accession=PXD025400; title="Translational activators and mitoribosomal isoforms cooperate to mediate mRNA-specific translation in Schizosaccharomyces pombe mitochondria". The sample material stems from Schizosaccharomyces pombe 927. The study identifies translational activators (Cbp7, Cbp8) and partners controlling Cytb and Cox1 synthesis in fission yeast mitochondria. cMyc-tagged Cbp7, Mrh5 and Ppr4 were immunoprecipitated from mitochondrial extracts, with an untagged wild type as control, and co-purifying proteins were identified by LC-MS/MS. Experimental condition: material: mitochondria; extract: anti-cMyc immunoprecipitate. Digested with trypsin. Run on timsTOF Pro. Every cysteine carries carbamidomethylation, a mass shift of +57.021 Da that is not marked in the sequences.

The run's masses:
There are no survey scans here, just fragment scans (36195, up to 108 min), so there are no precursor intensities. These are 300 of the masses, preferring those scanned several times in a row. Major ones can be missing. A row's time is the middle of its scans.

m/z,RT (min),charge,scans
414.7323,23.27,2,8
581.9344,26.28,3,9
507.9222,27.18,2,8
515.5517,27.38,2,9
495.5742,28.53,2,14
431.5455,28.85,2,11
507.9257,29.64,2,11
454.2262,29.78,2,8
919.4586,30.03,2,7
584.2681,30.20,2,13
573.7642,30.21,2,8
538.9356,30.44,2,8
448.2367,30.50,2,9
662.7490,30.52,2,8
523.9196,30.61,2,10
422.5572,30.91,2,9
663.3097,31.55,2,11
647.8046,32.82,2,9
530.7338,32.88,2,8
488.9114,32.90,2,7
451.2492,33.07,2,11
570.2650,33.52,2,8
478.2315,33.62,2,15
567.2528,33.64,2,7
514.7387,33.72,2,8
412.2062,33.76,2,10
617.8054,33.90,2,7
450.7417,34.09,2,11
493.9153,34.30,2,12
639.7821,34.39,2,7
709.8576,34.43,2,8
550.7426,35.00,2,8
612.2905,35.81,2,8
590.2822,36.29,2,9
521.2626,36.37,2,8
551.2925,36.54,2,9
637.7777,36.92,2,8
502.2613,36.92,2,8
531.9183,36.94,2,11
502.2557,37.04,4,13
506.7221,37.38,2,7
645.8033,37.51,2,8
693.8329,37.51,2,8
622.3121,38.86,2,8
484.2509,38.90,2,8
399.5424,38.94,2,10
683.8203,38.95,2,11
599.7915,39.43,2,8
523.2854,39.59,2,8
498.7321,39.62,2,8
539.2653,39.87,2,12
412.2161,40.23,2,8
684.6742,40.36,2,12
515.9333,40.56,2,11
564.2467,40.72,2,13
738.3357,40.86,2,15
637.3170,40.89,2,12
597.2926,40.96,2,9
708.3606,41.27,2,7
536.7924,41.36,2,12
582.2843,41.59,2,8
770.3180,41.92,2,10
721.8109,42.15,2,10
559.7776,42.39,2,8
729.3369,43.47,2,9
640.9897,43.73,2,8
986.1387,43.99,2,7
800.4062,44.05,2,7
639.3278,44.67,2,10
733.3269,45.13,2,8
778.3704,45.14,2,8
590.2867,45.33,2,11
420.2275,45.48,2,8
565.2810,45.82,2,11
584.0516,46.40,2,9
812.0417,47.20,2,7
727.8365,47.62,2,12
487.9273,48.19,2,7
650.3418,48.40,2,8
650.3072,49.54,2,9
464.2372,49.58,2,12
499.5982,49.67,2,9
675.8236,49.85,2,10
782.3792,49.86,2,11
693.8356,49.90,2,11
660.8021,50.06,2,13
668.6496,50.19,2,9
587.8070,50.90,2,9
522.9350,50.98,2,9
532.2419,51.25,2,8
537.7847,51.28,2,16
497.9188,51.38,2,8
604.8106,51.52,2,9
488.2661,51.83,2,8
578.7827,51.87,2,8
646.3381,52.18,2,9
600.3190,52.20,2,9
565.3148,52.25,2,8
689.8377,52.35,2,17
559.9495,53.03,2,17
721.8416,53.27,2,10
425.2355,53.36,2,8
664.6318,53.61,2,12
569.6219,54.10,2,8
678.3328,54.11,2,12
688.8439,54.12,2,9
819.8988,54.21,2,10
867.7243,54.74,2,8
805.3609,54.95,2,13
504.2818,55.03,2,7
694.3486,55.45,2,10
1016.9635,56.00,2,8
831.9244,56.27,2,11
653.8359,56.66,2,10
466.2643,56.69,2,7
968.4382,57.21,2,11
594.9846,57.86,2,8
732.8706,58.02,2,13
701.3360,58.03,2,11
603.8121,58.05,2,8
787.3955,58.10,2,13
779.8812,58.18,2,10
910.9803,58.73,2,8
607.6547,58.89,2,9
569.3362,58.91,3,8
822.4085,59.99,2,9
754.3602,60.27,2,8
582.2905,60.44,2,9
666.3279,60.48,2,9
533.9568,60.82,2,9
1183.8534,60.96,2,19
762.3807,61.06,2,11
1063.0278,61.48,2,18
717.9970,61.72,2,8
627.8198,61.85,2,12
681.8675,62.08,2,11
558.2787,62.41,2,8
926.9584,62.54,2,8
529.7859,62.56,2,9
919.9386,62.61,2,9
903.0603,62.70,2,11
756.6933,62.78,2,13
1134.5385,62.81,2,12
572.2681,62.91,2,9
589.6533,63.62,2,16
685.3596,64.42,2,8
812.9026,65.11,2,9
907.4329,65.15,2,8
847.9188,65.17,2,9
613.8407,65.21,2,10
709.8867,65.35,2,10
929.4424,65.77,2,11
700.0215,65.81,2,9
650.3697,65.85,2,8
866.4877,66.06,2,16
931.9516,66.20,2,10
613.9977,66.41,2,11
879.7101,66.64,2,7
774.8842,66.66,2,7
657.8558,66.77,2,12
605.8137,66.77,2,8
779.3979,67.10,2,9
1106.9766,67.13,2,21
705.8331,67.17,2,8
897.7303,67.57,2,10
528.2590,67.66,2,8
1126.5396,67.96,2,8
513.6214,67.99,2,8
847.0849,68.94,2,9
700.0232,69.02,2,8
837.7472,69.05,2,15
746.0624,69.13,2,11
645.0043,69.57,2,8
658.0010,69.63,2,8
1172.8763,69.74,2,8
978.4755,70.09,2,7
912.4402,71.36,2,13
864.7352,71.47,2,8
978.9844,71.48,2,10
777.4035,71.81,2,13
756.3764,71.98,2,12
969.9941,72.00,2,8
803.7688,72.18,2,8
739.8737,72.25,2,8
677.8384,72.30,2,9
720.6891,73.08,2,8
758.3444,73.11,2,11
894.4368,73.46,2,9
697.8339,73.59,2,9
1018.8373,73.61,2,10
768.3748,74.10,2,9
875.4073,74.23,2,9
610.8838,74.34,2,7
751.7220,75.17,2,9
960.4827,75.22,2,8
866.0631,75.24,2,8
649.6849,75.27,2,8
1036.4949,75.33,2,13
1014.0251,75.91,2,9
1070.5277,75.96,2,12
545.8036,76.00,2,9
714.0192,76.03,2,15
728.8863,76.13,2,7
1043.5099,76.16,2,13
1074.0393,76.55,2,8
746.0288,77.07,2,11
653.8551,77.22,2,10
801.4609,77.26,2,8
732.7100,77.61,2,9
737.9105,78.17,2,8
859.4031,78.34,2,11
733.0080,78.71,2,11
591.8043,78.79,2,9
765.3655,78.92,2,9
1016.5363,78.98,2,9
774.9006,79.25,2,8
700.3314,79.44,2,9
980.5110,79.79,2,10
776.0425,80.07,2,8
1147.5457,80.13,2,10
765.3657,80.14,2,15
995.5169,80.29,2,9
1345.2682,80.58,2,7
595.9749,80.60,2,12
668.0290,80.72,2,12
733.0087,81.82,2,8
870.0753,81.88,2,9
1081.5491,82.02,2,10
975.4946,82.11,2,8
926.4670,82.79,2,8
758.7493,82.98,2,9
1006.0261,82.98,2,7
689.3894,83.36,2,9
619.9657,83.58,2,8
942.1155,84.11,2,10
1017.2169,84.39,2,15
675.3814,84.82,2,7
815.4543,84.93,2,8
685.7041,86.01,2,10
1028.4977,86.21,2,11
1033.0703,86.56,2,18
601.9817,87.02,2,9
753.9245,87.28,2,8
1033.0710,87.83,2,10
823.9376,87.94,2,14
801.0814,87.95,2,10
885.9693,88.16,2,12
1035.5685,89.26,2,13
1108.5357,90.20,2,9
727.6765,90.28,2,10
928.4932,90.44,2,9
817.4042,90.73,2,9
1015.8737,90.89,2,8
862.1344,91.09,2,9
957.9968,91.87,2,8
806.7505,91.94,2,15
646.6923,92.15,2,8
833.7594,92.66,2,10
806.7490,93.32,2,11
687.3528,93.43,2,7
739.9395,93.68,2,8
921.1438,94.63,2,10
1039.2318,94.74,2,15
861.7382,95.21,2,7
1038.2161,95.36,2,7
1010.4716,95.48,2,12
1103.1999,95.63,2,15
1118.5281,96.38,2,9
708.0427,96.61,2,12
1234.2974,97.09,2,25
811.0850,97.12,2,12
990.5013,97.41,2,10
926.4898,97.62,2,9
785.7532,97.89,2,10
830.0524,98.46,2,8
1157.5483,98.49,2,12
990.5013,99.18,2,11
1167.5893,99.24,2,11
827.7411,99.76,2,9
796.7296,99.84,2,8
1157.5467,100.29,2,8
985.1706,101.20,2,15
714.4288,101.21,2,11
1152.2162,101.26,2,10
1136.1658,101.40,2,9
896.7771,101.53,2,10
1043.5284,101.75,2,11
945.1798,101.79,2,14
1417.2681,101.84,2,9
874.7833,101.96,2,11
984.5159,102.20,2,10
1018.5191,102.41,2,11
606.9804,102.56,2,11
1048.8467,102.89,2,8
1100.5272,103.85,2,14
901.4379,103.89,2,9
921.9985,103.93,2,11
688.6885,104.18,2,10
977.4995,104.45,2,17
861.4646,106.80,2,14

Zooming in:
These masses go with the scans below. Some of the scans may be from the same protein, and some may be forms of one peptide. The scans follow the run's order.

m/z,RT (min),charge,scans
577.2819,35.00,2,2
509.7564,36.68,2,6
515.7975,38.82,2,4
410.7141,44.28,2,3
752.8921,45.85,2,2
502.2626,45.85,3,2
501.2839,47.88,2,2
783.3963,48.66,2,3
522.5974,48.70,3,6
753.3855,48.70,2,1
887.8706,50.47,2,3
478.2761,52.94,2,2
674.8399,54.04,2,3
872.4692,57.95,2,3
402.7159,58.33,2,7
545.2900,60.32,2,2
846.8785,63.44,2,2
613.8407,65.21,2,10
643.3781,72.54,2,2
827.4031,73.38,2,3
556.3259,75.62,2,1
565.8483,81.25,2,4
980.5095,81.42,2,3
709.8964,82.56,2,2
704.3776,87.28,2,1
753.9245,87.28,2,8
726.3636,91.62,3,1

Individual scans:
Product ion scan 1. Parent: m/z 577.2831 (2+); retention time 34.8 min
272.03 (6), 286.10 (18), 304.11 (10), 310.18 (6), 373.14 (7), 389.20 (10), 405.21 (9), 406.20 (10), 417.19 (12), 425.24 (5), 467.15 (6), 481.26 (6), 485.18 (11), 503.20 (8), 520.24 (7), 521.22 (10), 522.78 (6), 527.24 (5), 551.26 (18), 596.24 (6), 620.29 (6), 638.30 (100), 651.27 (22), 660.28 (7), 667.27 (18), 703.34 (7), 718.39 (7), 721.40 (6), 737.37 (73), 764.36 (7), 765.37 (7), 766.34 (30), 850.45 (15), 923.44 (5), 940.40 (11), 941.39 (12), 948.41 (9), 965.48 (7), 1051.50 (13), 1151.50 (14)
Peptide: STDLVSSTSEK (confident, 99%)
Source protein: Phosphatidylglycerol/phosphatidylinositol transfer protein (npc2, Q9C0X9)
Marked peaks: 638.30 -> y6, 737.37 -> y7, 286.10 -> b3-H2O, 551.26 -> y5, 850.45 -> y8, 417.19 -> b4, 304.11 -> b3, 965.48 -> y9, 620.29 -> y6-H2O

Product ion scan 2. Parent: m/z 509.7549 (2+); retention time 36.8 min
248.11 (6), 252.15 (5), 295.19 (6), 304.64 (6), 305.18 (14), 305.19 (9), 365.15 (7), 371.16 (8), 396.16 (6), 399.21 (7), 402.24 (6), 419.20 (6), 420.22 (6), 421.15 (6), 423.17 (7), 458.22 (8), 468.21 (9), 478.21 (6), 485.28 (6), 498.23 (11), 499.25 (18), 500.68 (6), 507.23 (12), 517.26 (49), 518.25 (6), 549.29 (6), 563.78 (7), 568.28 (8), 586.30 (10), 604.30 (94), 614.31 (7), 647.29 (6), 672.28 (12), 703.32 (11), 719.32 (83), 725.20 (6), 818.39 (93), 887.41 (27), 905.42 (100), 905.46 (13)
Peptide: ISVDSPDGTK (confident, 99%)
Source protein: rRNA 2'-O-methyltransferase fibrillarin (fib1, P35551)
Marked peaks: 905.42 -> y9, 604.30 -> y6, 818.39 -> y8, 719.32 -> y7, 517.26 -> y5, 887.41 -> y9-H2O, 499.25 -> y5-H2O, 305.18 -> y3

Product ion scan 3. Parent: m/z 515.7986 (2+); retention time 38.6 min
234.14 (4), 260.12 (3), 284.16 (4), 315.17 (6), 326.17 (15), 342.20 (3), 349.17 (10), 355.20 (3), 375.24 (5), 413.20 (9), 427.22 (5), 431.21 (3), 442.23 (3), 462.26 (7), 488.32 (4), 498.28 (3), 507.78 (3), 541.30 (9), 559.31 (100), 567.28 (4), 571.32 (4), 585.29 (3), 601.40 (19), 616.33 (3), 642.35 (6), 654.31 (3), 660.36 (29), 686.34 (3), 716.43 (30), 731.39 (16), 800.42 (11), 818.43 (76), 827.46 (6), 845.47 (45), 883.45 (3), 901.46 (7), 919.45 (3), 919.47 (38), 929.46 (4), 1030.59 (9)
Peptide: GKEDLLVTR (confident, 99%)
Source protein: rRNA 2'-O-methyltransferase fibrillarin (fib1, P35551)
Marked peaks: 845.47 -> y7, 716.43 -> y6, 601.40 -> y5, 1030.59 -> precursor, 315.17 -> b3, 827.46 -> y7-H2O, 375.24 -> y3, 488.32 -> y4, 342.20 -> internal DLL
Probable second peptide in the scan: ITSATPLDSK, charge 2, m/z 516.78; its peaks: 349.17 -> y3, 462.26 -> y4, 559.31 -> y5, 660.36 -> y6, 731.39 -> y7, 818.43 -> y8, 919.47 -> y9

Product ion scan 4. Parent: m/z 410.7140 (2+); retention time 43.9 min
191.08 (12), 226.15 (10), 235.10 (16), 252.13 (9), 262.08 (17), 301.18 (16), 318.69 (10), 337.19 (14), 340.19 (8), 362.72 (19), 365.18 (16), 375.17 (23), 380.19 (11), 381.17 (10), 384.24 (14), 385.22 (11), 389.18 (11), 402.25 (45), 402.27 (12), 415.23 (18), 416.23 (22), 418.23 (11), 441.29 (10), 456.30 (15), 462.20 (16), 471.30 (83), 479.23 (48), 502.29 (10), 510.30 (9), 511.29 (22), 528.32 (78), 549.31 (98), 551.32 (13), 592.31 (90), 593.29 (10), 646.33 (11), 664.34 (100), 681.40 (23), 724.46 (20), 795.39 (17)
Peptide: DLLNM(+15.99)AK (probable, 95%)
Source protein: rRNA 2'-O-methyltransferase fibrillarin (fib1, P35551)
Marked peaks: 592.31 -> y5, 528.32 -> y5-CH4SO, 479.23 -> y4, 365.18 -> y3, 462.20 -> y4-NH3

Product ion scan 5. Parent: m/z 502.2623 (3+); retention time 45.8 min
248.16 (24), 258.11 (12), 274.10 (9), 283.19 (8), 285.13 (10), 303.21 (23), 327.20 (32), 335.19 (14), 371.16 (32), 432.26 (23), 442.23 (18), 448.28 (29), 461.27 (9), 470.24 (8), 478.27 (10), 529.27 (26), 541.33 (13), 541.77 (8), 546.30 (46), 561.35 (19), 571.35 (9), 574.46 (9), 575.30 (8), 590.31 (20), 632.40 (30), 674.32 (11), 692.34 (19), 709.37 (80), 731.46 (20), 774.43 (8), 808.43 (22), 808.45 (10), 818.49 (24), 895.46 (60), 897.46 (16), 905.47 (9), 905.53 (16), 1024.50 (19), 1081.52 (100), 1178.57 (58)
Peptide: NLVPGESVYNEKR (confident, 99%)
Source protein: rRNA 2'-O-methyltransferase fibrillarin (fib1, P35551)
Marked peaks: 1081.52 -> y9, 709.37 -> y5, 895.46 -> y7, 1178.57 -> y10, 546.30 -> y4, 327.20 -> b3, 371.16 -> internal PGES, 529.27 -> y4-NH3, 303.21 -> y2, 432.26 -> y3, 808.43 -> y6, 692.34 -> y5-NH3, 1024.50 -> y8

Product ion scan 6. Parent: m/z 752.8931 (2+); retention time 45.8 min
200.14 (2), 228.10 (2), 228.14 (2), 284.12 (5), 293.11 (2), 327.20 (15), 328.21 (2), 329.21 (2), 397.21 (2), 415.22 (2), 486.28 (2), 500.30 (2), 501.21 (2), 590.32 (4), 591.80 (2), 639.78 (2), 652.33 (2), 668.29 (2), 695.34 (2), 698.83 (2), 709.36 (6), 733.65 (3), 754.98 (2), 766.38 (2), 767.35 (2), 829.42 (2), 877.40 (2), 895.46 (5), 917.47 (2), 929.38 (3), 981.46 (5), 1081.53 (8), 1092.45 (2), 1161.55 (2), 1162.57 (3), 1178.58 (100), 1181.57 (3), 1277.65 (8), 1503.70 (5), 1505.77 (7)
The same neutral mass as scan 5, in a different charge state and at about the same time. The peaks in common include that scan's b3, y5, y7, y9 and y10.
Peptide: NLVPGESVYNEKR (probable, 90%)
Source protein: rRNA 2'-O-methyltransferase fibrillarin (fib1, P35551)
Marked peaks: 1178.58 -> y10, 327.20 -> b3, 1081.53 -> y9, 1277.65 -> y11, 709.36 -> y5, 895.46 -> y7, 284.12 -> internal PGE, 1161.55 -> y10-NH3, 228.14 -> b2, 200.14 -> a2

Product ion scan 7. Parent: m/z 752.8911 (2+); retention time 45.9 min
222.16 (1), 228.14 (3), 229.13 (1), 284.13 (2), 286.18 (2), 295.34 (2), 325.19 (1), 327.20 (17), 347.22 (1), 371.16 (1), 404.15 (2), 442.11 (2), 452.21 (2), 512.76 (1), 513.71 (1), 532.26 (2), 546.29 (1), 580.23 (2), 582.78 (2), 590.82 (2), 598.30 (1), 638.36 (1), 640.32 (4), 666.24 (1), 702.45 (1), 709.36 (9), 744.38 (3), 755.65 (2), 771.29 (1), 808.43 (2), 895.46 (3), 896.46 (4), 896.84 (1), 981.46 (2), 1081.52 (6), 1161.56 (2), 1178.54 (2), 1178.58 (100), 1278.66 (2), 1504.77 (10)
The same neutral mass as scan 5, at another charge and at about the same time. The peaks in common include that scan's b3, y4, y5, y6, y7, y9 and y10.
Peptide: NLVPGESVYNEKR (confident, 99%)
Source protein: rRNA 2'-O-methyltransferase fibrillarin (fib1, P35551)
Marked peaks: 1178.58 -> y10, 327.20 -> b3, 1504.77 -> precursor, 709.36 -> y5, 1081.52 -> y9, 228.14 -> b2, 744.38 -> precursor-NH3(2+), 895.46 -> y7, 808.43 -> y6, 1161.56 -> y10-NH3, 532.26 -> y9-H2O(2+), 284.13 -> internal PGE, 546.29 -> y4, 371.16 -> internal PGES, 512.76 -> y8(2+)

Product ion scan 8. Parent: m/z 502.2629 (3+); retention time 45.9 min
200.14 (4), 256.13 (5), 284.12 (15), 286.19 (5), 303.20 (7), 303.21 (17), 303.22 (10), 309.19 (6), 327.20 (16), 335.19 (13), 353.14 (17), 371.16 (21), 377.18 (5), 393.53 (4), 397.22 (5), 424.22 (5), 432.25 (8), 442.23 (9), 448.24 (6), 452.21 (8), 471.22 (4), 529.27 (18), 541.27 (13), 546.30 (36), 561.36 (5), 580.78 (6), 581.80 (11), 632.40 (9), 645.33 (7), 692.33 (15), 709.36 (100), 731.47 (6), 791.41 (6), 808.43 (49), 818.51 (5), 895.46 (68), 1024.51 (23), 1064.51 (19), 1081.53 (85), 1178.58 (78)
The same neutral mass as scan 7, in a different charge state and at about the same time. The peaks in common include that scan's b3, y4, y5, y6, y7, y9 and y10.
Peptide: NLVPGESVYNEKR (confident, 99%)
Source protein: rRNA 2'-O-methyltransferase fibrillarin (fib1, P35551)
Marked peaks: 709.36 -> y5, 1081.53 -> y9, 1178.58 -> y10, 895.46 -> y7, 808.43 -> y6, 546.30 -> y4, 1024.51 -> y8, 371.16 -> internal PGES, 1064.51 -> y9-NH3, 529.27 -> y4-NH3, 303.21 -> y2, 327.20 -> b3, 284.12 -> internal PGE, 692.33 -> y5-NH3, 541.27 -> y9(2+), 580.78 -> y10-H2O(2+), 309.19 -> b3-H2O, 791.41 -> y6-NH3, 448.24 -> y7(2+), 286.19 -> y2-NH3, 200.14 -> a2, 393.53 -> y10(3+)

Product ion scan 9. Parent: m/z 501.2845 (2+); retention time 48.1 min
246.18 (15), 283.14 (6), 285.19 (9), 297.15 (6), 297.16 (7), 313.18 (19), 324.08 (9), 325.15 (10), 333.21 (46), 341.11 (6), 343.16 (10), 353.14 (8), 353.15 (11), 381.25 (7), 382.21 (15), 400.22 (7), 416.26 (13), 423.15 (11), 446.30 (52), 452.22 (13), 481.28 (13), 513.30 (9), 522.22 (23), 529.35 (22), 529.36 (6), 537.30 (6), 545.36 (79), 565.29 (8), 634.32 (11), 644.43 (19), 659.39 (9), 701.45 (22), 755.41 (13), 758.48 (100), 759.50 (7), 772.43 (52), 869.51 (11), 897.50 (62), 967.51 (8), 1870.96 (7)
Peptide: NEGGVVISVK (confident, 99%)
Source protein: rRNA 2'-O-methyltransferase fibrillarin (fib1, P35551)
Marked peaks: 758.48 -> y8, 545.36 -> y5, 446.30 -> y4, 333.21 -> y3, 701.45 -> y7, 313.18 -> internal GGVV, 644.43 -> y6, 246.18 -> y2, 869.51 -> y9-H2O, 341.11 -> b4-NH3

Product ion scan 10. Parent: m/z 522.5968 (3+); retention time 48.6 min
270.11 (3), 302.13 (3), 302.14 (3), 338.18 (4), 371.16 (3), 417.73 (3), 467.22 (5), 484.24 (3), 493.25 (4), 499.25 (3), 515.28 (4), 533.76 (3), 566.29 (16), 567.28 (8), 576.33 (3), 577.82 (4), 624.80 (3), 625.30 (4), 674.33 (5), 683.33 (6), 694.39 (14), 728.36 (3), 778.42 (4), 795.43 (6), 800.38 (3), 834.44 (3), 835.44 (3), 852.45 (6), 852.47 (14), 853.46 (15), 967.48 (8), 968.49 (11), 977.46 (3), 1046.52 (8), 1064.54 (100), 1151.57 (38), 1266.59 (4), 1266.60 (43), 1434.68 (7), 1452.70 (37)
Relative to scan 2, this peptide measures about 547.27 Da heavier. Moved by the same mass: scan 2's y5 to 1064.54 (y9 here), y6 to 1151.57 (y10 here), y7 to 1266.60 (y11 here), y9 to 1452.70 (y13 here).
Peptide: ISVDSPDGTKVEYR (confident, 99%)
Source protein: rRNA 2'-O-methyltransferase fibrillarin (fib1, P35551)
Marked peaks: 1064.54 -> y9, 1266.60 -> y11, 1151.57 -> y10, 1452.70 -> y13, 566.29 -> y4, 694.39 -> y5, 1046.52 -> y9-H2O, 567.28 -> y10-H2O(2+), 967.48 -> y8, 1434.68 -> y13-H2O, 683.33 -> y12(2+), 795.43 -> y6, 674.33 -> y12-H2O(2+), 467.22 -> y3, 338.18 -> y2, 625.30 -> y11-H2O(2+) 13C, 778.42 -> y6-NH3, 624.80 -> y11-H2O(2+), 835.44 -> y7-NH3, 834.44 -> y7-H2O, 499.25 -> internal PDGTK, 417.73 -> y7-H2O(2+), 371.16 -> internal PDGT, 484.24 -> y8(2+), 270.11 -> internal PDG

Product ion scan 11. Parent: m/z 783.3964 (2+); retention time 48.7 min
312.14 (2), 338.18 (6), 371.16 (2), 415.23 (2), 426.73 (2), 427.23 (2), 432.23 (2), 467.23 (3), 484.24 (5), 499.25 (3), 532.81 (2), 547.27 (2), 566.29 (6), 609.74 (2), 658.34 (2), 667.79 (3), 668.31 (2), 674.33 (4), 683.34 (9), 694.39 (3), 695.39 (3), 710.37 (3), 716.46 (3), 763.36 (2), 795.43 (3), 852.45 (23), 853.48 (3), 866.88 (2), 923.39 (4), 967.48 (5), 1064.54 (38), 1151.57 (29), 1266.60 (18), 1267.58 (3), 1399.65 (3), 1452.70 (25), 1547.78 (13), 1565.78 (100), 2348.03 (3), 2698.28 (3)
Same neutral mass as scan 10, in a different charge state and at about the same time. Recurring here: that scan's y6, y8, y8(2+), y9, y10, y11, y12(2+) and y13.
Peptide: ISVDSPDGTKVEYR (confident, 99%)
Source protein: rRNA 2'-O-methyltransferase fibrillarin (fib1, P35551)
Marked peaks: 1565.78 -> precursor, 1064.54 -> y9, 1151.57 -> y10, 1452.70 -> y13, 852.45 -> y7, 1266.60 -> y11, 683.34 -> y12(2+), 566.29 -> y4, 338.18 -> y2, 484.24 -> y8(2+), 967.48 -> y8, 674.33 -> y12-H2O(2+), 467.23 -> y3, 499.25 -> internal PDGTK, 795.43 -> y6, 694.39 -> y5, 426.73 -> y7(2+), 371.16 -> internal PDGT

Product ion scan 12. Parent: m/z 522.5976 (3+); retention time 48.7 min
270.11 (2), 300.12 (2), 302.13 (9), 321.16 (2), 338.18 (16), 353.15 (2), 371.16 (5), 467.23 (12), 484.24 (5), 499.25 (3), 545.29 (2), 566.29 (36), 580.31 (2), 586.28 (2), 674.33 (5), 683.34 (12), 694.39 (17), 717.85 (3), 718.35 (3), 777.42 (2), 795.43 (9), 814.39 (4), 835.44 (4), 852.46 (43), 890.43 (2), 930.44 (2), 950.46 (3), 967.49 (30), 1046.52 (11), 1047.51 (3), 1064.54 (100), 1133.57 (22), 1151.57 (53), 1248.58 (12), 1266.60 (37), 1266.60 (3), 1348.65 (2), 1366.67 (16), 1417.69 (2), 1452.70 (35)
Same precursor as scan 10 and at about the same time. Shared peaks include that scan's y6, y8, y8(2+), y9, y10, y11, y12(2+) and y13.
Peptide: ISVDSPDGTKVEYR (confident, 99%)
Source protein: rRNA 2'-O-methyltransferase fibrillarin (fib1, P35551)
Marked peaks: 1064.54 -> y9, 1151.57 -> y10, 852.46 -> y7, 1266.60 -> y11, 566.29 -> y4, 1452.70 -> y13, 967.49 -> y8, 1133.57 -> y10-H2O, 694.39 -> y5, 338.18 -> y2, 467.23 -> y3, 683.34 -> y12(2+), 1248.58 -> y11-H2O, 1046.52 -> y9-H2O, 302.13 -> internal SVD, 795.43 -> y6, 371.16 -> internal PDGT, 674.33 -> y12-H2O(2+), 484.24 -> y8(2+), 835.44 -> y7-NH3, 499.25 -> internal PDGTK, 1047.51 -> y9-NH3, 950.46 -> y8-NH3, 718.35 -> y13-H2O(2+) 13C, 717.85 -> y13-H2O(2+), 777.42 -> y6-H2O, 321.16 -> y2-NH3, 270.11 -> internal PDG

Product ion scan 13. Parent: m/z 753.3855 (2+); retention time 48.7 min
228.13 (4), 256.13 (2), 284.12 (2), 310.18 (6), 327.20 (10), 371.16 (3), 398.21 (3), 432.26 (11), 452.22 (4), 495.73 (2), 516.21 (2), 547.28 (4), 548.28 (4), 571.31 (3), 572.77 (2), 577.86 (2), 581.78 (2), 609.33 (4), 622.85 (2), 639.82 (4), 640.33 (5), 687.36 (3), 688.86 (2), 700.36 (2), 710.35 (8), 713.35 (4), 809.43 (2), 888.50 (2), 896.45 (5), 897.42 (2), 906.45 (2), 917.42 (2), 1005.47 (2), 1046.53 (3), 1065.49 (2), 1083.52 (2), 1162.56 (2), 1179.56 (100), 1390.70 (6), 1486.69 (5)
Compared with scan 6, this peptide measures about 0.98 Da heavier. Recurring here: that scan's b2 and b3. Moved by the same mass: scan 6's y5 to 710.35, y7 to 896.45, y10 to 1179.56.
Peptide: NLVPGESVYN(+0.98)EKR (confident, 99%)
Source protein: rRNA 2'-O-methyltransferase fibrillarin (fib1, P35551)
Marked peaks: 1179.56 -> y10, 432.26 -> y3, 327.20 -> b3, 710.35 -> y5, 310.18 -> b3-NH3, 896.45 -> y7, 639.82 -> y11(2+), 547.28 -> y4, 228.13 -> b2, 687.36 -> y12-H2O(2+), 809.43 -> y6, 581.78 -> y10-NH3(2+), 284.12 -> internal PGE, 1162.56 -> y10-NH3, 1065.49 -> y9-NH3

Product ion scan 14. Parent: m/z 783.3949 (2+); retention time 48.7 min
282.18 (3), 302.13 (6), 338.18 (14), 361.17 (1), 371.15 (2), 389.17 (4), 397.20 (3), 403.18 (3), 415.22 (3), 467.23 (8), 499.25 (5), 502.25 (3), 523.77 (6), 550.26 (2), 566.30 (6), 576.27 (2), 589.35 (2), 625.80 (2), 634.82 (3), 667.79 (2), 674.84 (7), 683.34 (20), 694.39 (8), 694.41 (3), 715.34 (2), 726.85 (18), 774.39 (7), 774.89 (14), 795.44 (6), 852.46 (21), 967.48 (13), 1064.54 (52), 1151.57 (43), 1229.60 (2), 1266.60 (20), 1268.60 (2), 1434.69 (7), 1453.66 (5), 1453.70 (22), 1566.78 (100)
Same precursor as scan 11 and at about the same time. The peaks in common include that scan's y5, y6, y7, y8, y9, y10, y11 and y12(2+).
Peptide: ISVDSPDGTKVEYR (confident, 99%)
Source protein: rRNA 2'-O-methyltransferase fibrillarin (fib1, P35551)
Marked peaks: 1064.54 -> y9, 1151.57 -> y10, 852.46 -> y7, 683.34 -> y12(2+), 1266.60 -> y11, 726.85 -> y13(2+), 774.89 -> precursor-NH3(2+), 338.18 -> y2, 967.48 -> y8, 467.23 -> y3, 694.39 -> y5, 774.39 -> precursor-H2O(2+), 1434.69 -> y13-H2O, 566.30 -> y4, 795.44 -> y6, 523.77 -> y9-H2O(2+), 302.13 -> internal SVD, 499.25 -> internal PDGTK, 502.25 -> b5, 282.18 -> b3-H2O, 415.22 -> b4, 397.20 -> b4-H2O

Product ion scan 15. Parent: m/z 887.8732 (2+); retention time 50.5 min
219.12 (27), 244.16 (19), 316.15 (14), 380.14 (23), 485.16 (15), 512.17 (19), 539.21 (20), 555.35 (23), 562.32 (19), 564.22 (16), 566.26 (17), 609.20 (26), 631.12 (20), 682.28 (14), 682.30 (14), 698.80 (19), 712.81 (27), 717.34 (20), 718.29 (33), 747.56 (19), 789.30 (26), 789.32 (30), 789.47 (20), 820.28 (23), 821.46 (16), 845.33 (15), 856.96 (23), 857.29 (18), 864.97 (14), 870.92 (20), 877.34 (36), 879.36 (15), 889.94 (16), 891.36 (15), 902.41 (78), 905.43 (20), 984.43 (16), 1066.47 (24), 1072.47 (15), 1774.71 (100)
Peptide: YTDNDTYIADDDEPK (probable, 90%)
Source protein: Putative inorganic phosphate transporter C23D3.12 (SPAC23D3.12, Q09852)
Marked peaks: 1774.71 -> precursor, 902.41 -> y8, 718.29 -> y6, 789.32 -> y7, 609.20 -> b5, 380.14 -> b3, 244.16 -> y2, 879.36 -> precursor-NH3(2+)

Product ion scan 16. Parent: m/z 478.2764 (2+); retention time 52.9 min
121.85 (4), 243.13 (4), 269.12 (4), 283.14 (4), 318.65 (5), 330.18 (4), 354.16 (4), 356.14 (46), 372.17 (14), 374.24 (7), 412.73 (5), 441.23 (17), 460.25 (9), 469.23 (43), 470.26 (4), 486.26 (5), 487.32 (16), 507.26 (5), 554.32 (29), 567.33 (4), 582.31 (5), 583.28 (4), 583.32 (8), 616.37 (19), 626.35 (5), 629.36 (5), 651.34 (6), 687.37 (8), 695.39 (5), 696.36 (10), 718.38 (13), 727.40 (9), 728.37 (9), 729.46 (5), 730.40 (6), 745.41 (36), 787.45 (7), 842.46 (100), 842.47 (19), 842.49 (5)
Peptide: IPEELLNK (confident, 99%)
Source protein: Small ribosomal subunit protein mS29 (rsm23, O59677)
Marked peaks: 842.46 -> y7, 356.14 -> internal PEE, 469.23 -> b4, 745.41 -> y6, 554.32 -> a5, 616.37 -> y5, 441.23 -> a4, 487.32 -> y4, 696.36 -> internal PEELLN, 728.37 -> y6-NH3, 727.40 -> y6-H2O, 374.24 -> y3, 412.73 -> y7-H2O(2+), 582.31 -> b5, 695.39 -> b6, 243.13 -> internal EL, 470.26 -> internal ELLN

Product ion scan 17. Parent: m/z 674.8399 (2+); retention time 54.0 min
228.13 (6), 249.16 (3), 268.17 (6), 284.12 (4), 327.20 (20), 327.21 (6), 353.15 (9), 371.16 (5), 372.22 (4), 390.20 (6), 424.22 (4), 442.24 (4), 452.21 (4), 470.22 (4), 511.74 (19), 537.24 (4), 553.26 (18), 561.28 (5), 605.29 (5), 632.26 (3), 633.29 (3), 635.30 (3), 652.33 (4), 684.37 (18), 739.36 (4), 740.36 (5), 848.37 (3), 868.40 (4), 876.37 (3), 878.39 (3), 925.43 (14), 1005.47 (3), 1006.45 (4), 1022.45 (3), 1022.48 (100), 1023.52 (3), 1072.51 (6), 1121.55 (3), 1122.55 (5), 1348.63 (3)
Compared with scan 5, the neutral mass is about 156.10 Da lighter. Shared peaks include that scan's b3. Moved by the same mass: scan 5's y4 to 390.20 (y3 here), y5 to 553.26 (y4 here), y6 to 652.33 (y5 here), y7 to 739.36 (y6 here), y8 to 868.40 (y7 here).
Peptide: NLVPGESVYNEK (confident, 99%)
Source protein: rRNA 2'-O-methyltransferase fibrillarin (fib1, P35551)
Marked peaks: 1022.48 -> y9, 327.20 -> b3, 511.74 -> y9(2+), 553.26 -> y4, 925.43 -> y8, 390.20 -> y3, 228.13 -> b2, 561.28 -> y10(2+), 371.16 -> internal PGES, 868.40 -> y7, 652.33 -> y5, 739.36 -> y6, 470.22 -> internal PGESV, 635.30 -> y5-NH3, 1121.55 -> y10, 633.29 -> internal PGESVY

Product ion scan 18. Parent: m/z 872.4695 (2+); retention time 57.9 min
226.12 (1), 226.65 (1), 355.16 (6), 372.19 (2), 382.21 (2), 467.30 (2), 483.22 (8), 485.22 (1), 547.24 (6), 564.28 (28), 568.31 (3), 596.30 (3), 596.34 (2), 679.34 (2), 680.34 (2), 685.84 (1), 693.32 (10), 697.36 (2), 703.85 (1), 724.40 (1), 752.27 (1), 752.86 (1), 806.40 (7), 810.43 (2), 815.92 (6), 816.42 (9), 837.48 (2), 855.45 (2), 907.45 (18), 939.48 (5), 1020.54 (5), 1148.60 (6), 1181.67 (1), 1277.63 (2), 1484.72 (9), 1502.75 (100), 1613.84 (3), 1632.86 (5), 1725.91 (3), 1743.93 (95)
Peptide: IKPQEQLTLEPYER (confident, 99%)
Source protein: rRNA 2'-O-methyltransferase fibrillarin (fib1, P35551)
Marked peaks: 1502.75 -> y12, 1743.93 -> precursor, 564.28 -> y4, 907.45 -> y7, 693.32 -> y5, 1484.72 -> y12-H2O, 816.42 -> y13(2+) 13C, 483.22 -> internal PQEQ, 806.40 -> y6, 355.16 -> internal PQE, 815.92 -> y13(2+), 1148.60 -> y9, 547.24 -> y4-NH3, 1020.54 -> y8, 596.30 -> internal PQEQL, 837.48 -> b7, 467.30 -> b4, 596.34 -> b5, 1277.63 -> y10, 724.40 -> b6, 226.12 -> internal PQ

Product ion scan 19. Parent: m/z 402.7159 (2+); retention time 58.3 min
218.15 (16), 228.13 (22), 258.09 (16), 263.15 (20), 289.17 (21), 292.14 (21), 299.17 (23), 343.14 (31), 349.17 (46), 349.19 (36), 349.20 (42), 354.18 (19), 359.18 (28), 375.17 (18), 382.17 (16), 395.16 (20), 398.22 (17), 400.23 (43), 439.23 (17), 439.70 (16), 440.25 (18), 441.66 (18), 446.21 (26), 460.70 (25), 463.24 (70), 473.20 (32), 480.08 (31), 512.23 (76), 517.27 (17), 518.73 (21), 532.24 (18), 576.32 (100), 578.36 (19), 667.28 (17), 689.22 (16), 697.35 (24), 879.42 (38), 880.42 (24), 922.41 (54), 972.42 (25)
Compared with scan 4, this peptide measures about 16.00 Da lighter. Shifted by that mass: scan 4's y3 to 349.19, y4 to 463.24, y5 to 576.32.
Peptide: DLLNMAK (confident, 98%)
Source protein: rRNA 2'-O-methyltransferase fibrillarin (fib1, P35551)
Marked peaks: 576.32 -> y5, 463.24 -> y4, 349.19 -> y3, 359.18 -> internal LNM, 446.21 -> y4-NH3, 439.23 -> b4-NH3, 218.15 -> y2

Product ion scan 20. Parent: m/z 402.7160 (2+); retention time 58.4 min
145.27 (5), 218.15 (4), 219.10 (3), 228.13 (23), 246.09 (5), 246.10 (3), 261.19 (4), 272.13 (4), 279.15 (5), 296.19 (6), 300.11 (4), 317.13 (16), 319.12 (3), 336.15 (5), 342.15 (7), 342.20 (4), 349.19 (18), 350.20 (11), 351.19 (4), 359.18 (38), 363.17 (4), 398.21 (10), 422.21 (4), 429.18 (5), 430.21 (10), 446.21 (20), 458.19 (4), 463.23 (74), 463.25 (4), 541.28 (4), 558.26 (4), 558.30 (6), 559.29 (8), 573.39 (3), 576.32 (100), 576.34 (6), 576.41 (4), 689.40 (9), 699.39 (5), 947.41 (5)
Same precursor as scan 19 and at about the same time. Recurring here: scan 19's y2, y3, y4 and y5.
Peptide: DLLNMAK (confident, 99%)
Source protein: rRNA 2'-O-methyltransferase fibrillarin (fib1, P35551)
Marked peaks: 576.32 -> y5, 463.23 -> y4, 359.18 -> internal LNM, 228.13 -> internal LN, 446.21 -> y4-NH3, 349.19 -> y3, 317.13 -> internal NMA, 430.21 -> internal LNMA, 689.40 -> y6, 559.29 -> y5-NH3, 246.09 -> internal NM, 342.20 -> b3, 218.15 -> y2

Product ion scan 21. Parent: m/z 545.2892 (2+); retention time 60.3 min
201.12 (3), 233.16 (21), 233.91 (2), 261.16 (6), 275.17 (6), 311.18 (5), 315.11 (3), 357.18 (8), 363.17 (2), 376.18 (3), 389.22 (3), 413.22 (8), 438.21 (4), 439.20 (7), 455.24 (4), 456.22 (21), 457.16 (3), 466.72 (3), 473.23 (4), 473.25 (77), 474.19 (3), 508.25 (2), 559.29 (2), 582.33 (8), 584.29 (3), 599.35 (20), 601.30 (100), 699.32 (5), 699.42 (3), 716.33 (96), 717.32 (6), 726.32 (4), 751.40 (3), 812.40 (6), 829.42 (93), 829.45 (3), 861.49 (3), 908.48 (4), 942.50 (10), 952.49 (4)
Peptide: FLLDGAPGSGR (confident, 99%)
Source protein: Small ribosomal subunit protein mS29 (rsm23, O59677)
Marked peaks: 601.30 -> y7, 716.33 -> y8, 829.42 -> y9, 473.25 -> y5, 233.16 -> a2, 456.22 -> y5-NH3, 942.50 -> y10, 357.18 -> internal LDGA, 261.16 -> b2, 455.24 -> y5-H2O

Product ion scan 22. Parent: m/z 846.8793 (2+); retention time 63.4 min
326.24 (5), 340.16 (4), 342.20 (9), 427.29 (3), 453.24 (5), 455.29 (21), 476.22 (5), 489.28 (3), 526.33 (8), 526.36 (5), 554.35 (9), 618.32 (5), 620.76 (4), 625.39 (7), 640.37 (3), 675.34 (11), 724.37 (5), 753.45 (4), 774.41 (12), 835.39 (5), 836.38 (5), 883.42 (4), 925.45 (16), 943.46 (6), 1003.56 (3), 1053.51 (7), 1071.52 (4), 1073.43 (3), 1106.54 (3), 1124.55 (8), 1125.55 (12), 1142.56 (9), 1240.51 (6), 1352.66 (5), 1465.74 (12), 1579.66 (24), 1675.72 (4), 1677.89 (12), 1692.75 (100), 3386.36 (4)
Peptide: IPGANPASYCADWDR (possible, 60%)
Source protein: Phosphatidylglycerol/phosphatidylinositol transfer protein (npc2, Q9C0X9), if the peptide is right
Marked peaks: 1692.75 -> precursor, 1579.66 -> y14, 1240.51 -> y10, 453.24 -> b5, 476.22 -> y3, 620.76 -> y10(2+)

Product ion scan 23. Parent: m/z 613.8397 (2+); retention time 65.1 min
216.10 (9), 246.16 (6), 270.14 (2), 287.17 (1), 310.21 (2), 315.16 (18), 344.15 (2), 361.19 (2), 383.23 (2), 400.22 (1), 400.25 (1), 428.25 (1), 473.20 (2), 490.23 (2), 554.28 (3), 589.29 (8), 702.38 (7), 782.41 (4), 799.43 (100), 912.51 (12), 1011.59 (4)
Peptide: TNVIPIVEDAR (confident, 99%)
Source protein: rRNA 2'-O-methyltransferase fibrillarin (fib1, P35551)
Marked peaks: 799.43 -> y7, 315.16 -> b3, 912.51 -> y8, 216.10 -> b2, 589.29 -> y5, 702.38 -> y6, 246.16 -> y2, 782.41 -> y7-NH3, 1011.59 -> y9, 554.28 -> internal PIVED, 310.21 -> internal VIP, 473.20 -> y4-NH3, 490.23 -> y4, 361.19 -> y3, 344.15 -> y3-NH3, 400.25 -> a4, 287.17 -> a3, 400.22 -> y7(2+), 428.25 -> b4

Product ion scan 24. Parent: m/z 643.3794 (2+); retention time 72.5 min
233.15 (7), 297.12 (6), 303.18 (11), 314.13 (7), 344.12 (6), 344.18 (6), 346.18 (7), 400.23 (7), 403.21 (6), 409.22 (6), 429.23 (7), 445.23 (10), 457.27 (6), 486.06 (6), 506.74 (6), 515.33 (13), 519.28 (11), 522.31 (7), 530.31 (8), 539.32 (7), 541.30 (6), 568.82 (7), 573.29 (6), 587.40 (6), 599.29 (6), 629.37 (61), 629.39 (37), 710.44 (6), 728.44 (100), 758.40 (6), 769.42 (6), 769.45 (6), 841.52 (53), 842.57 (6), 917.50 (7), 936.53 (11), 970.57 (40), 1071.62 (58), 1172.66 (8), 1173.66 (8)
Peptide: ITTELVNVLQR (confident, 99%)
Source protein: Small ribosomal subunit protein mS29 (rsm23, O59677)
Marked peaks: 728.44 -> y6, 629.37 -> y5, 1071.62 -> y9, 841.52 -> y7, 970.57 -> y8, 515.33 -> y4, 303.18 -> y2, 445.23 -> b4, 1173.66 -> y10 13C, 1172.66 -> y10

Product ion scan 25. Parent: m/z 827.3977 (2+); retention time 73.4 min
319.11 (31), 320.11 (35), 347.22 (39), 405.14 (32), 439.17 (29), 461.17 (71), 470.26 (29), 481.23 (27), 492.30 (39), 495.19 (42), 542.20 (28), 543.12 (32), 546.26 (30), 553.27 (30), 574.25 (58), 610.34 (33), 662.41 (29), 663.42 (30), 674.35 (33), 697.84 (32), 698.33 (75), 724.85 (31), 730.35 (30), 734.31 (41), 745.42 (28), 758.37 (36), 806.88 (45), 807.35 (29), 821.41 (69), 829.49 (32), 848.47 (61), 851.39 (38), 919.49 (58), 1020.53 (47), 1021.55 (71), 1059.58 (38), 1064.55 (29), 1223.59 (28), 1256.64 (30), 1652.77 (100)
Peptide: ASCIDSTADAAVVFAR (probable, 90%)
Source protein: rRNA 2'-O-methyltransferase fibrillarin (fib1, P35551)
Marked peaks: 848.47 -> y8, 919.49 -> y9, 1020.53 -> y10, 492.30 -> y4, 319.11 -> b3, 662.41 -> y6

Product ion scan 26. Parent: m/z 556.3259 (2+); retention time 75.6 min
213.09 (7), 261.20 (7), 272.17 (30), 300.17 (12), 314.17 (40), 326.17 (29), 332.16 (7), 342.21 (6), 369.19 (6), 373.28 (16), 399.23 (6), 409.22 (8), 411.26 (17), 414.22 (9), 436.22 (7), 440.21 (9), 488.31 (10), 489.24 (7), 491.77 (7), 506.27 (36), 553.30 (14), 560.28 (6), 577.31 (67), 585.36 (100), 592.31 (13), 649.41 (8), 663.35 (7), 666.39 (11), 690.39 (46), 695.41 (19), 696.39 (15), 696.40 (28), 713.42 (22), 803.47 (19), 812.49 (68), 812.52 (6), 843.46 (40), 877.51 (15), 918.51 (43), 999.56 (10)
Peptide: LWVQPDLIK (confident, 99%)
Source protein: Small ribosomal subunit protein mS29 (rsm23, O59677)
Marked peaks: 585.36 -> y5, 812.49 -> y7, 272.17 -> a2, 326.17 -> internal PDL, 713.42 -> y6, 695.41 -> y6-H2O, 373.28 -> y3, 696.39 -> y6-NH3, 300.17 -> b2, 488.31 -> y4, 414.22 -> internal WVQ, 440.21 -> internal VQPD, 399.23 -> b3

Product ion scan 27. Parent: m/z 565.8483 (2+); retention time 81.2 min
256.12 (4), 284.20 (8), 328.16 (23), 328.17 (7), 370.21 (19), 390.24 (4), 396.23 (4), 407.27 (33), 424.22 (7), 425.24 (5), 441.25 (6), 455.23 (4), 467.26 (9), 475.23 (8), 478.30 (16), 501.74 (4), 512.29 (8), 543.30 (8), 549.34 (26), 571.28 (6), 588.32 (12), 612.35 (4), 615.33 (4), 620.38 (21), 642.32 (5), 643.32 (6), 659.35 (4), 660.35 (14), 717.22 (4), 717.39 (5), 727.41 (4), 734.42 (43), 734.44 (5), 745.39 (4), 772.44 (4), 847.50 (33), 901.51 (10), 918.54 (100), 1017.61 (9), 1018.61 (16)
Peptide: IVALNAAAFLK (confident, 99%)
Source protein: rRNA 2'-O-methyltransferase fibrillarin (fib1, P35551)
Marked peaks: 918.54 -> y9, 734.42 -> y7, 847.50 -> y8, 407.27 -> y3, 549.34 -> y5, 328.16 -> internal NAAA, 620.38 -> y6, 370.21 -> internal ALNA, 478.30 -> y4, 901.51 -> y9-NH3, 1017.61 -> y10, 284.20 -> b3, 717.39 -> y7-NH3, 390.24 -> y3-NH3

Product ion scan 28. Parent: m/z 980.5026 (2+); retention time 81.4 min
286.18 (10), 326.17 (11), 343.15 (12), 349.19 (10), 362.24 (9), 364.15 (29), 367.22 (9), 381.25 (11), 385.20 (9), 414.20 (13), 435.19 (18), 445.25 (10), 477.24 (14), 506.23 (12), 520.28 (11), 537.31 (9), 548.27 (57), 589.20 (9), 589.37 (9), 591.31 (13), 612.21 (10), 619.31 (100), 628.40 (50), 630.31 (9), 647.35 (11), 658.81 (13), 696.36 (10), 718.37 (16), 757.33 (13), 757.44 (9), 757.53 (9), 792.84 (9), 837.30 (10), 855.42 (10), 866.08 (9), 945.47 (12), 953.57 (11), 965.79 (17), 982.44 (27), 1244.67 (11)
Peptide: AYELAAVECPVEPGIITK (probable, 90%)
Source protein: Phosphatidylglycerol/phosphatidylinositol transfer protein (npc2, Q9C0X9)
Marked peaks: 619.31 -> b6, 548.27 -> b5, 628.40 -> y6, 364.15 -> b3, 718.37 -> b7, 477.24 -> b4, 953.57 -> y9, 326.17 -> internal PVE, 520.28 -> a5, 381.25 -> internal PGII, 757.44 -> y7

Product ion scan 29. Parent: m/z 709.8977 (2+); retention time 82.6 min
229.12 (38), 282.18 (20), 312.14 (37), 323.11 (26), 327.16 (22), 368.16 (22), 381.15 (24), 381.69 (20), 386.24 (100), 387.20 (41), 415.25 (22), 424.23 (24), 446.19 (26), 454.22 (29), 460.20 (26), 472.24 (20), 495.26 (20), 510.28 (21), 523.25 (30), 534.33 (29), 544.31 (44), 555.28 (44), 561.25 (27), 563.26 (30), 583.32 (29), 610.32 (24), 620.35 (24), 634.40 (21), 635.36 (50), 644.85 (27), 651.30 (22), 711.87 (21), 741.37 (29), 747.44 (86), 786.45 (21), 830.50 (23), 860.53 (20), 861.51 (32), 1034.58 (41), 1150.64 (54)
Peptide: VGIDSSLITFPAAK (probable, 90%)
Source protein: Uncharacterized peptidase C22G7.01c (SPAC22G7.01c, Q09795)
Marked peaks: 386.24 -> y4, 747.44 -> y7, 1034.58 -> y10, 454.22 -> b5-H2O, 860.53 -> y8, 472.24 -> b5

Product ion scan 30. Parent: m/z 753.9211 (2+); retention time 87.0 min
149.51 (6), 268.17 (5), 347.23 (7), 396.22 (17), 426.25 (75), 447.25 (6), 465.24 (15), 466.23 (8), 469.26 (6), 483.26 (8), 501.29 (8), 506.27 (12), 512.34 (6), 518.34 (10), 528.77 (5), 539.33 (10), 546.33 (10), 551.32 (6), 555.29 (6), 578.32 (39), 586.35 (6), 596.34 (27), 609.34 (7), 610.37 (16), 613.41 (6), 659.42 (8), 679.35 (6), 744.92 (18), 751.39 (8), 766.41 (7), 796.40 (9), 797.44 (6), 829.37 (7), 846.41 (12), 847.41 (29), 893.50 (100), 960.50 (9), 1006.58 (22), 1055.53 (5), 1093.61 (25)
Peptide: QATISLPWAIPPGR (probable, 90%)
Source protein: Phosphatidylglycerol/phosphatidylinositol transfer protein (npc2, Q9C0X9)
Marked peaks: 893.50 -> y8, 426.25 -> y4, 596.34 -> b6-H2O, 1093.61 -> y10, 1006.58 -> y9, 744.92 -> precursor-H2O(2+), 396.22 -> b4-H2O, 610.37 -> y6, 539.33 -> y5, 483.26 -> b5-H2O, 447.25 -> y8(2+)

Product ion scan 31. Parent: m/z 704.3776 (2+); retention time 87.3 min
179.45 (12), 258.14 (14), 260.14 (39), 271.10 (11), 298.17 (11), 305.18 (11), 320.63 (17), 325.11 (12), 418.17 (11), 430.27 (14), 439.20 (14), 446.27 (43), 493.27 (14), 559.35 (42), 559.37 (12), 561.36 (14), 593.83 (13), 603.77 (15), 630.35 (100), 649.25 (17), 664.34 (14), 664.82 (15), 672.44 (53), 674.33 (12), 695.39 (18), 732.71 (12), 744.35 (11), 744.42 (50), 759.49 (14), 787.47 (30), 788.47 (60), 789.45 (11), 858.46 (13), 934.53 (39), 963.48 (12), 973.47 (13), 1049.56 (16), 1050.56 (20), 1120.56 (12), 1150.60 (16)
Peptide: SGITDFDLIAVTR (confident, 99%)
Source protein: tRNA N6-adenosine threonylcarbamoyltransferase, mitochondrial (pgp1, O94710)
Marked peaks: 672.44 -> y6, 446.27 -> y4, 559.35 -> y5, 934.53 -> y8, 787.47 -> y7, 1049.56 -> y9, 1150.60 -> y10, 258.14 -> b3

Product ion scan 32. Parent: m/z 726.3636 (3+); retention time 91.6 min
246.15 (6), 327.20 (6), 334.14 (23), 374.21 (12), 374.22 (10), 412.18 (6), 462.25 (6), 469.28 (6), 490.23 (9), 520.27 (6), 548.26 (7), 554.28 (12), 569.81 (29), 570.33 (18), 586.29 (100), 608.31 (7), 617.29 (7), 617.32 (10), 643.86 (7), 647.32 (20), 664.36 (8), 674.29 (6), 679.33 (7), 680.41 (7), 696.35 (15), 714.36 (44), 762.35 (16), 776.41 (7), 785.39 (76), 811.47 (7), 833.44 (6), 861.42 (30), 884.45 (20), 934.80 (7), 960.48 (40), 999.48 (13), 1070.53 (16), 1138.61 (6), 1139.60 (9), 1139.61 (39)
Peptide: MLVGM(+15.99)VDVVFADVAQPDQAR (possible, 50%) or M(+15.99)LVGMVDVVFADVAQPDQAR (possible, 45%)
These differ only in where the modification sits.
Source protein: rRNA 2'-O-methyltransferase fibrillarin (fib1, P35551)
Marked peaks for the leading candidate: 586.29 -> y5, 785.39 -> y7, 714.36 -> y6, 960.48 -> b9, 861.42 -> b8, 334.14 -> internal FAD, 884.45 -> y8, 647.32 -> b6, 1070.53 -> y10, 762.35 -> b7, 696.35 -> y6-H2O, 999.48 -> y9, 374.21 -> y3, 548.26 -> b5, 246.15 -> y2, 412.18 -> internal AQPD

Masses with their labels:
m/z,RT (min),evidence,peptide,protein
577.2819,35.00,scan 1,STDLVSSTSEK,npc2
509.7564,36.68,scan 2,ISVDSPDGTK,fib1
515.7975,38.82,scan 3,GKEDLLVTR,fib1
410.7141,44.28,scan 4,DLLNM(+15.99)AK,fib1
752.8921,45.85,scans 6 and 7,NLVPGESVYNEKR,fib1
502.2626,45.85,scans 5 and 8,NLVPGESVYNEKR,fib1
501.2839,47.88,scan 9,NEGGVVISVK,fib1
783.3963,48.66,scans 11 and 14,ISVDSPDGTKVEYR,fib1
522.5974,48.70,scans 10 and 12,ISVDSPDGTKVEYR,fib1
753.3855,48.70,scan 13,NLVPGESVYN(+0.98)EKR,fib1
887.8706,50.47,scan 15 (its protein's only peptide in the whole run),YTDNDTYIADDDEPK,SPAC23D3.12 (rests on one peptide)
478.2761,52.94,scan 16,IPEELLNK,rsm23
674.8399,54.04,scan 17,NLVPGESVYNEK,fib1
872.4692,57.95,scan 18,IKPQEQLTLEPYER,fib1
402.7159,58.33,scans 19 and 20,DLLNMAK,fib1
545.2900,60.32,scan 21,FLLDGAPGSGR,rsm23
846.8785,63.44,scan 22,IPGANPASYCADWDR (uncertain),"npc2, if the peptide is right"
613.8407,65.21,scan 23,TNVIPIVEDAR,fib1
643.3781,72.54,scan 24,ITTELVNVLQR,rsm23
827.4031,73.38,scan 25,ASCIDSTADAAVVFAR,fib1
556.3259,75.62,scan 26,LWVQPDLIK,rsm23
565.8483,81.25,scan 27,IVALNAAAFLK,fib1
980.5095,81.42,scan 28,AYELAAVECPVEPGIITK,npc2
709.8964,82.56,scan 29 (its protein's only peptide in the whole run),VGIDSSLITFPAAK,SPAC22G7.01c (rests on one peptide)
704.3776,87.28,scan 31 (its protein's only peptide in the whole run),SGITDFDLIAVTR,pgp1 (rests on one peptide)
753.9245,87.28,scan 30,QATISLPWAIPPGR,npc2
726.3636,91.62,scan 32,MLVGM(+15.99)VDVVFADVAQPDQAR (site uncertain),fib1

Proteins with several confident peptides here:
- Scans 1, 28 and 30: 3 peptides of Phosphatidylglycerol/phosphatidylinositol transfer protein (npc2, Q9C0X9). These scans cover residues 33-43 and 121-152 of its 188 residues. Scan 22 may belong here too.
- Scans 2, 3, 4, 5, 6, 7, 8, 9, 10, 11, 12, 13, 14, 17, 18, 19, 20, 23, 25, 27 and 32: 12 peptides of rRNA 2'-O-methyltransferase fibrillarin (fib1, P35551). These scans cover residues 88-123, 187-193, 196-206, 213-269 and 279-292 of its 305 residues.
- Scans 16, 21, 24 and 26: 4 peptides of Small ribosomal subunit protein mS29 (rsm23, O59677). These scans cover residues 141-148, 175-185, 196-206 and 249-257 of its 476 residues.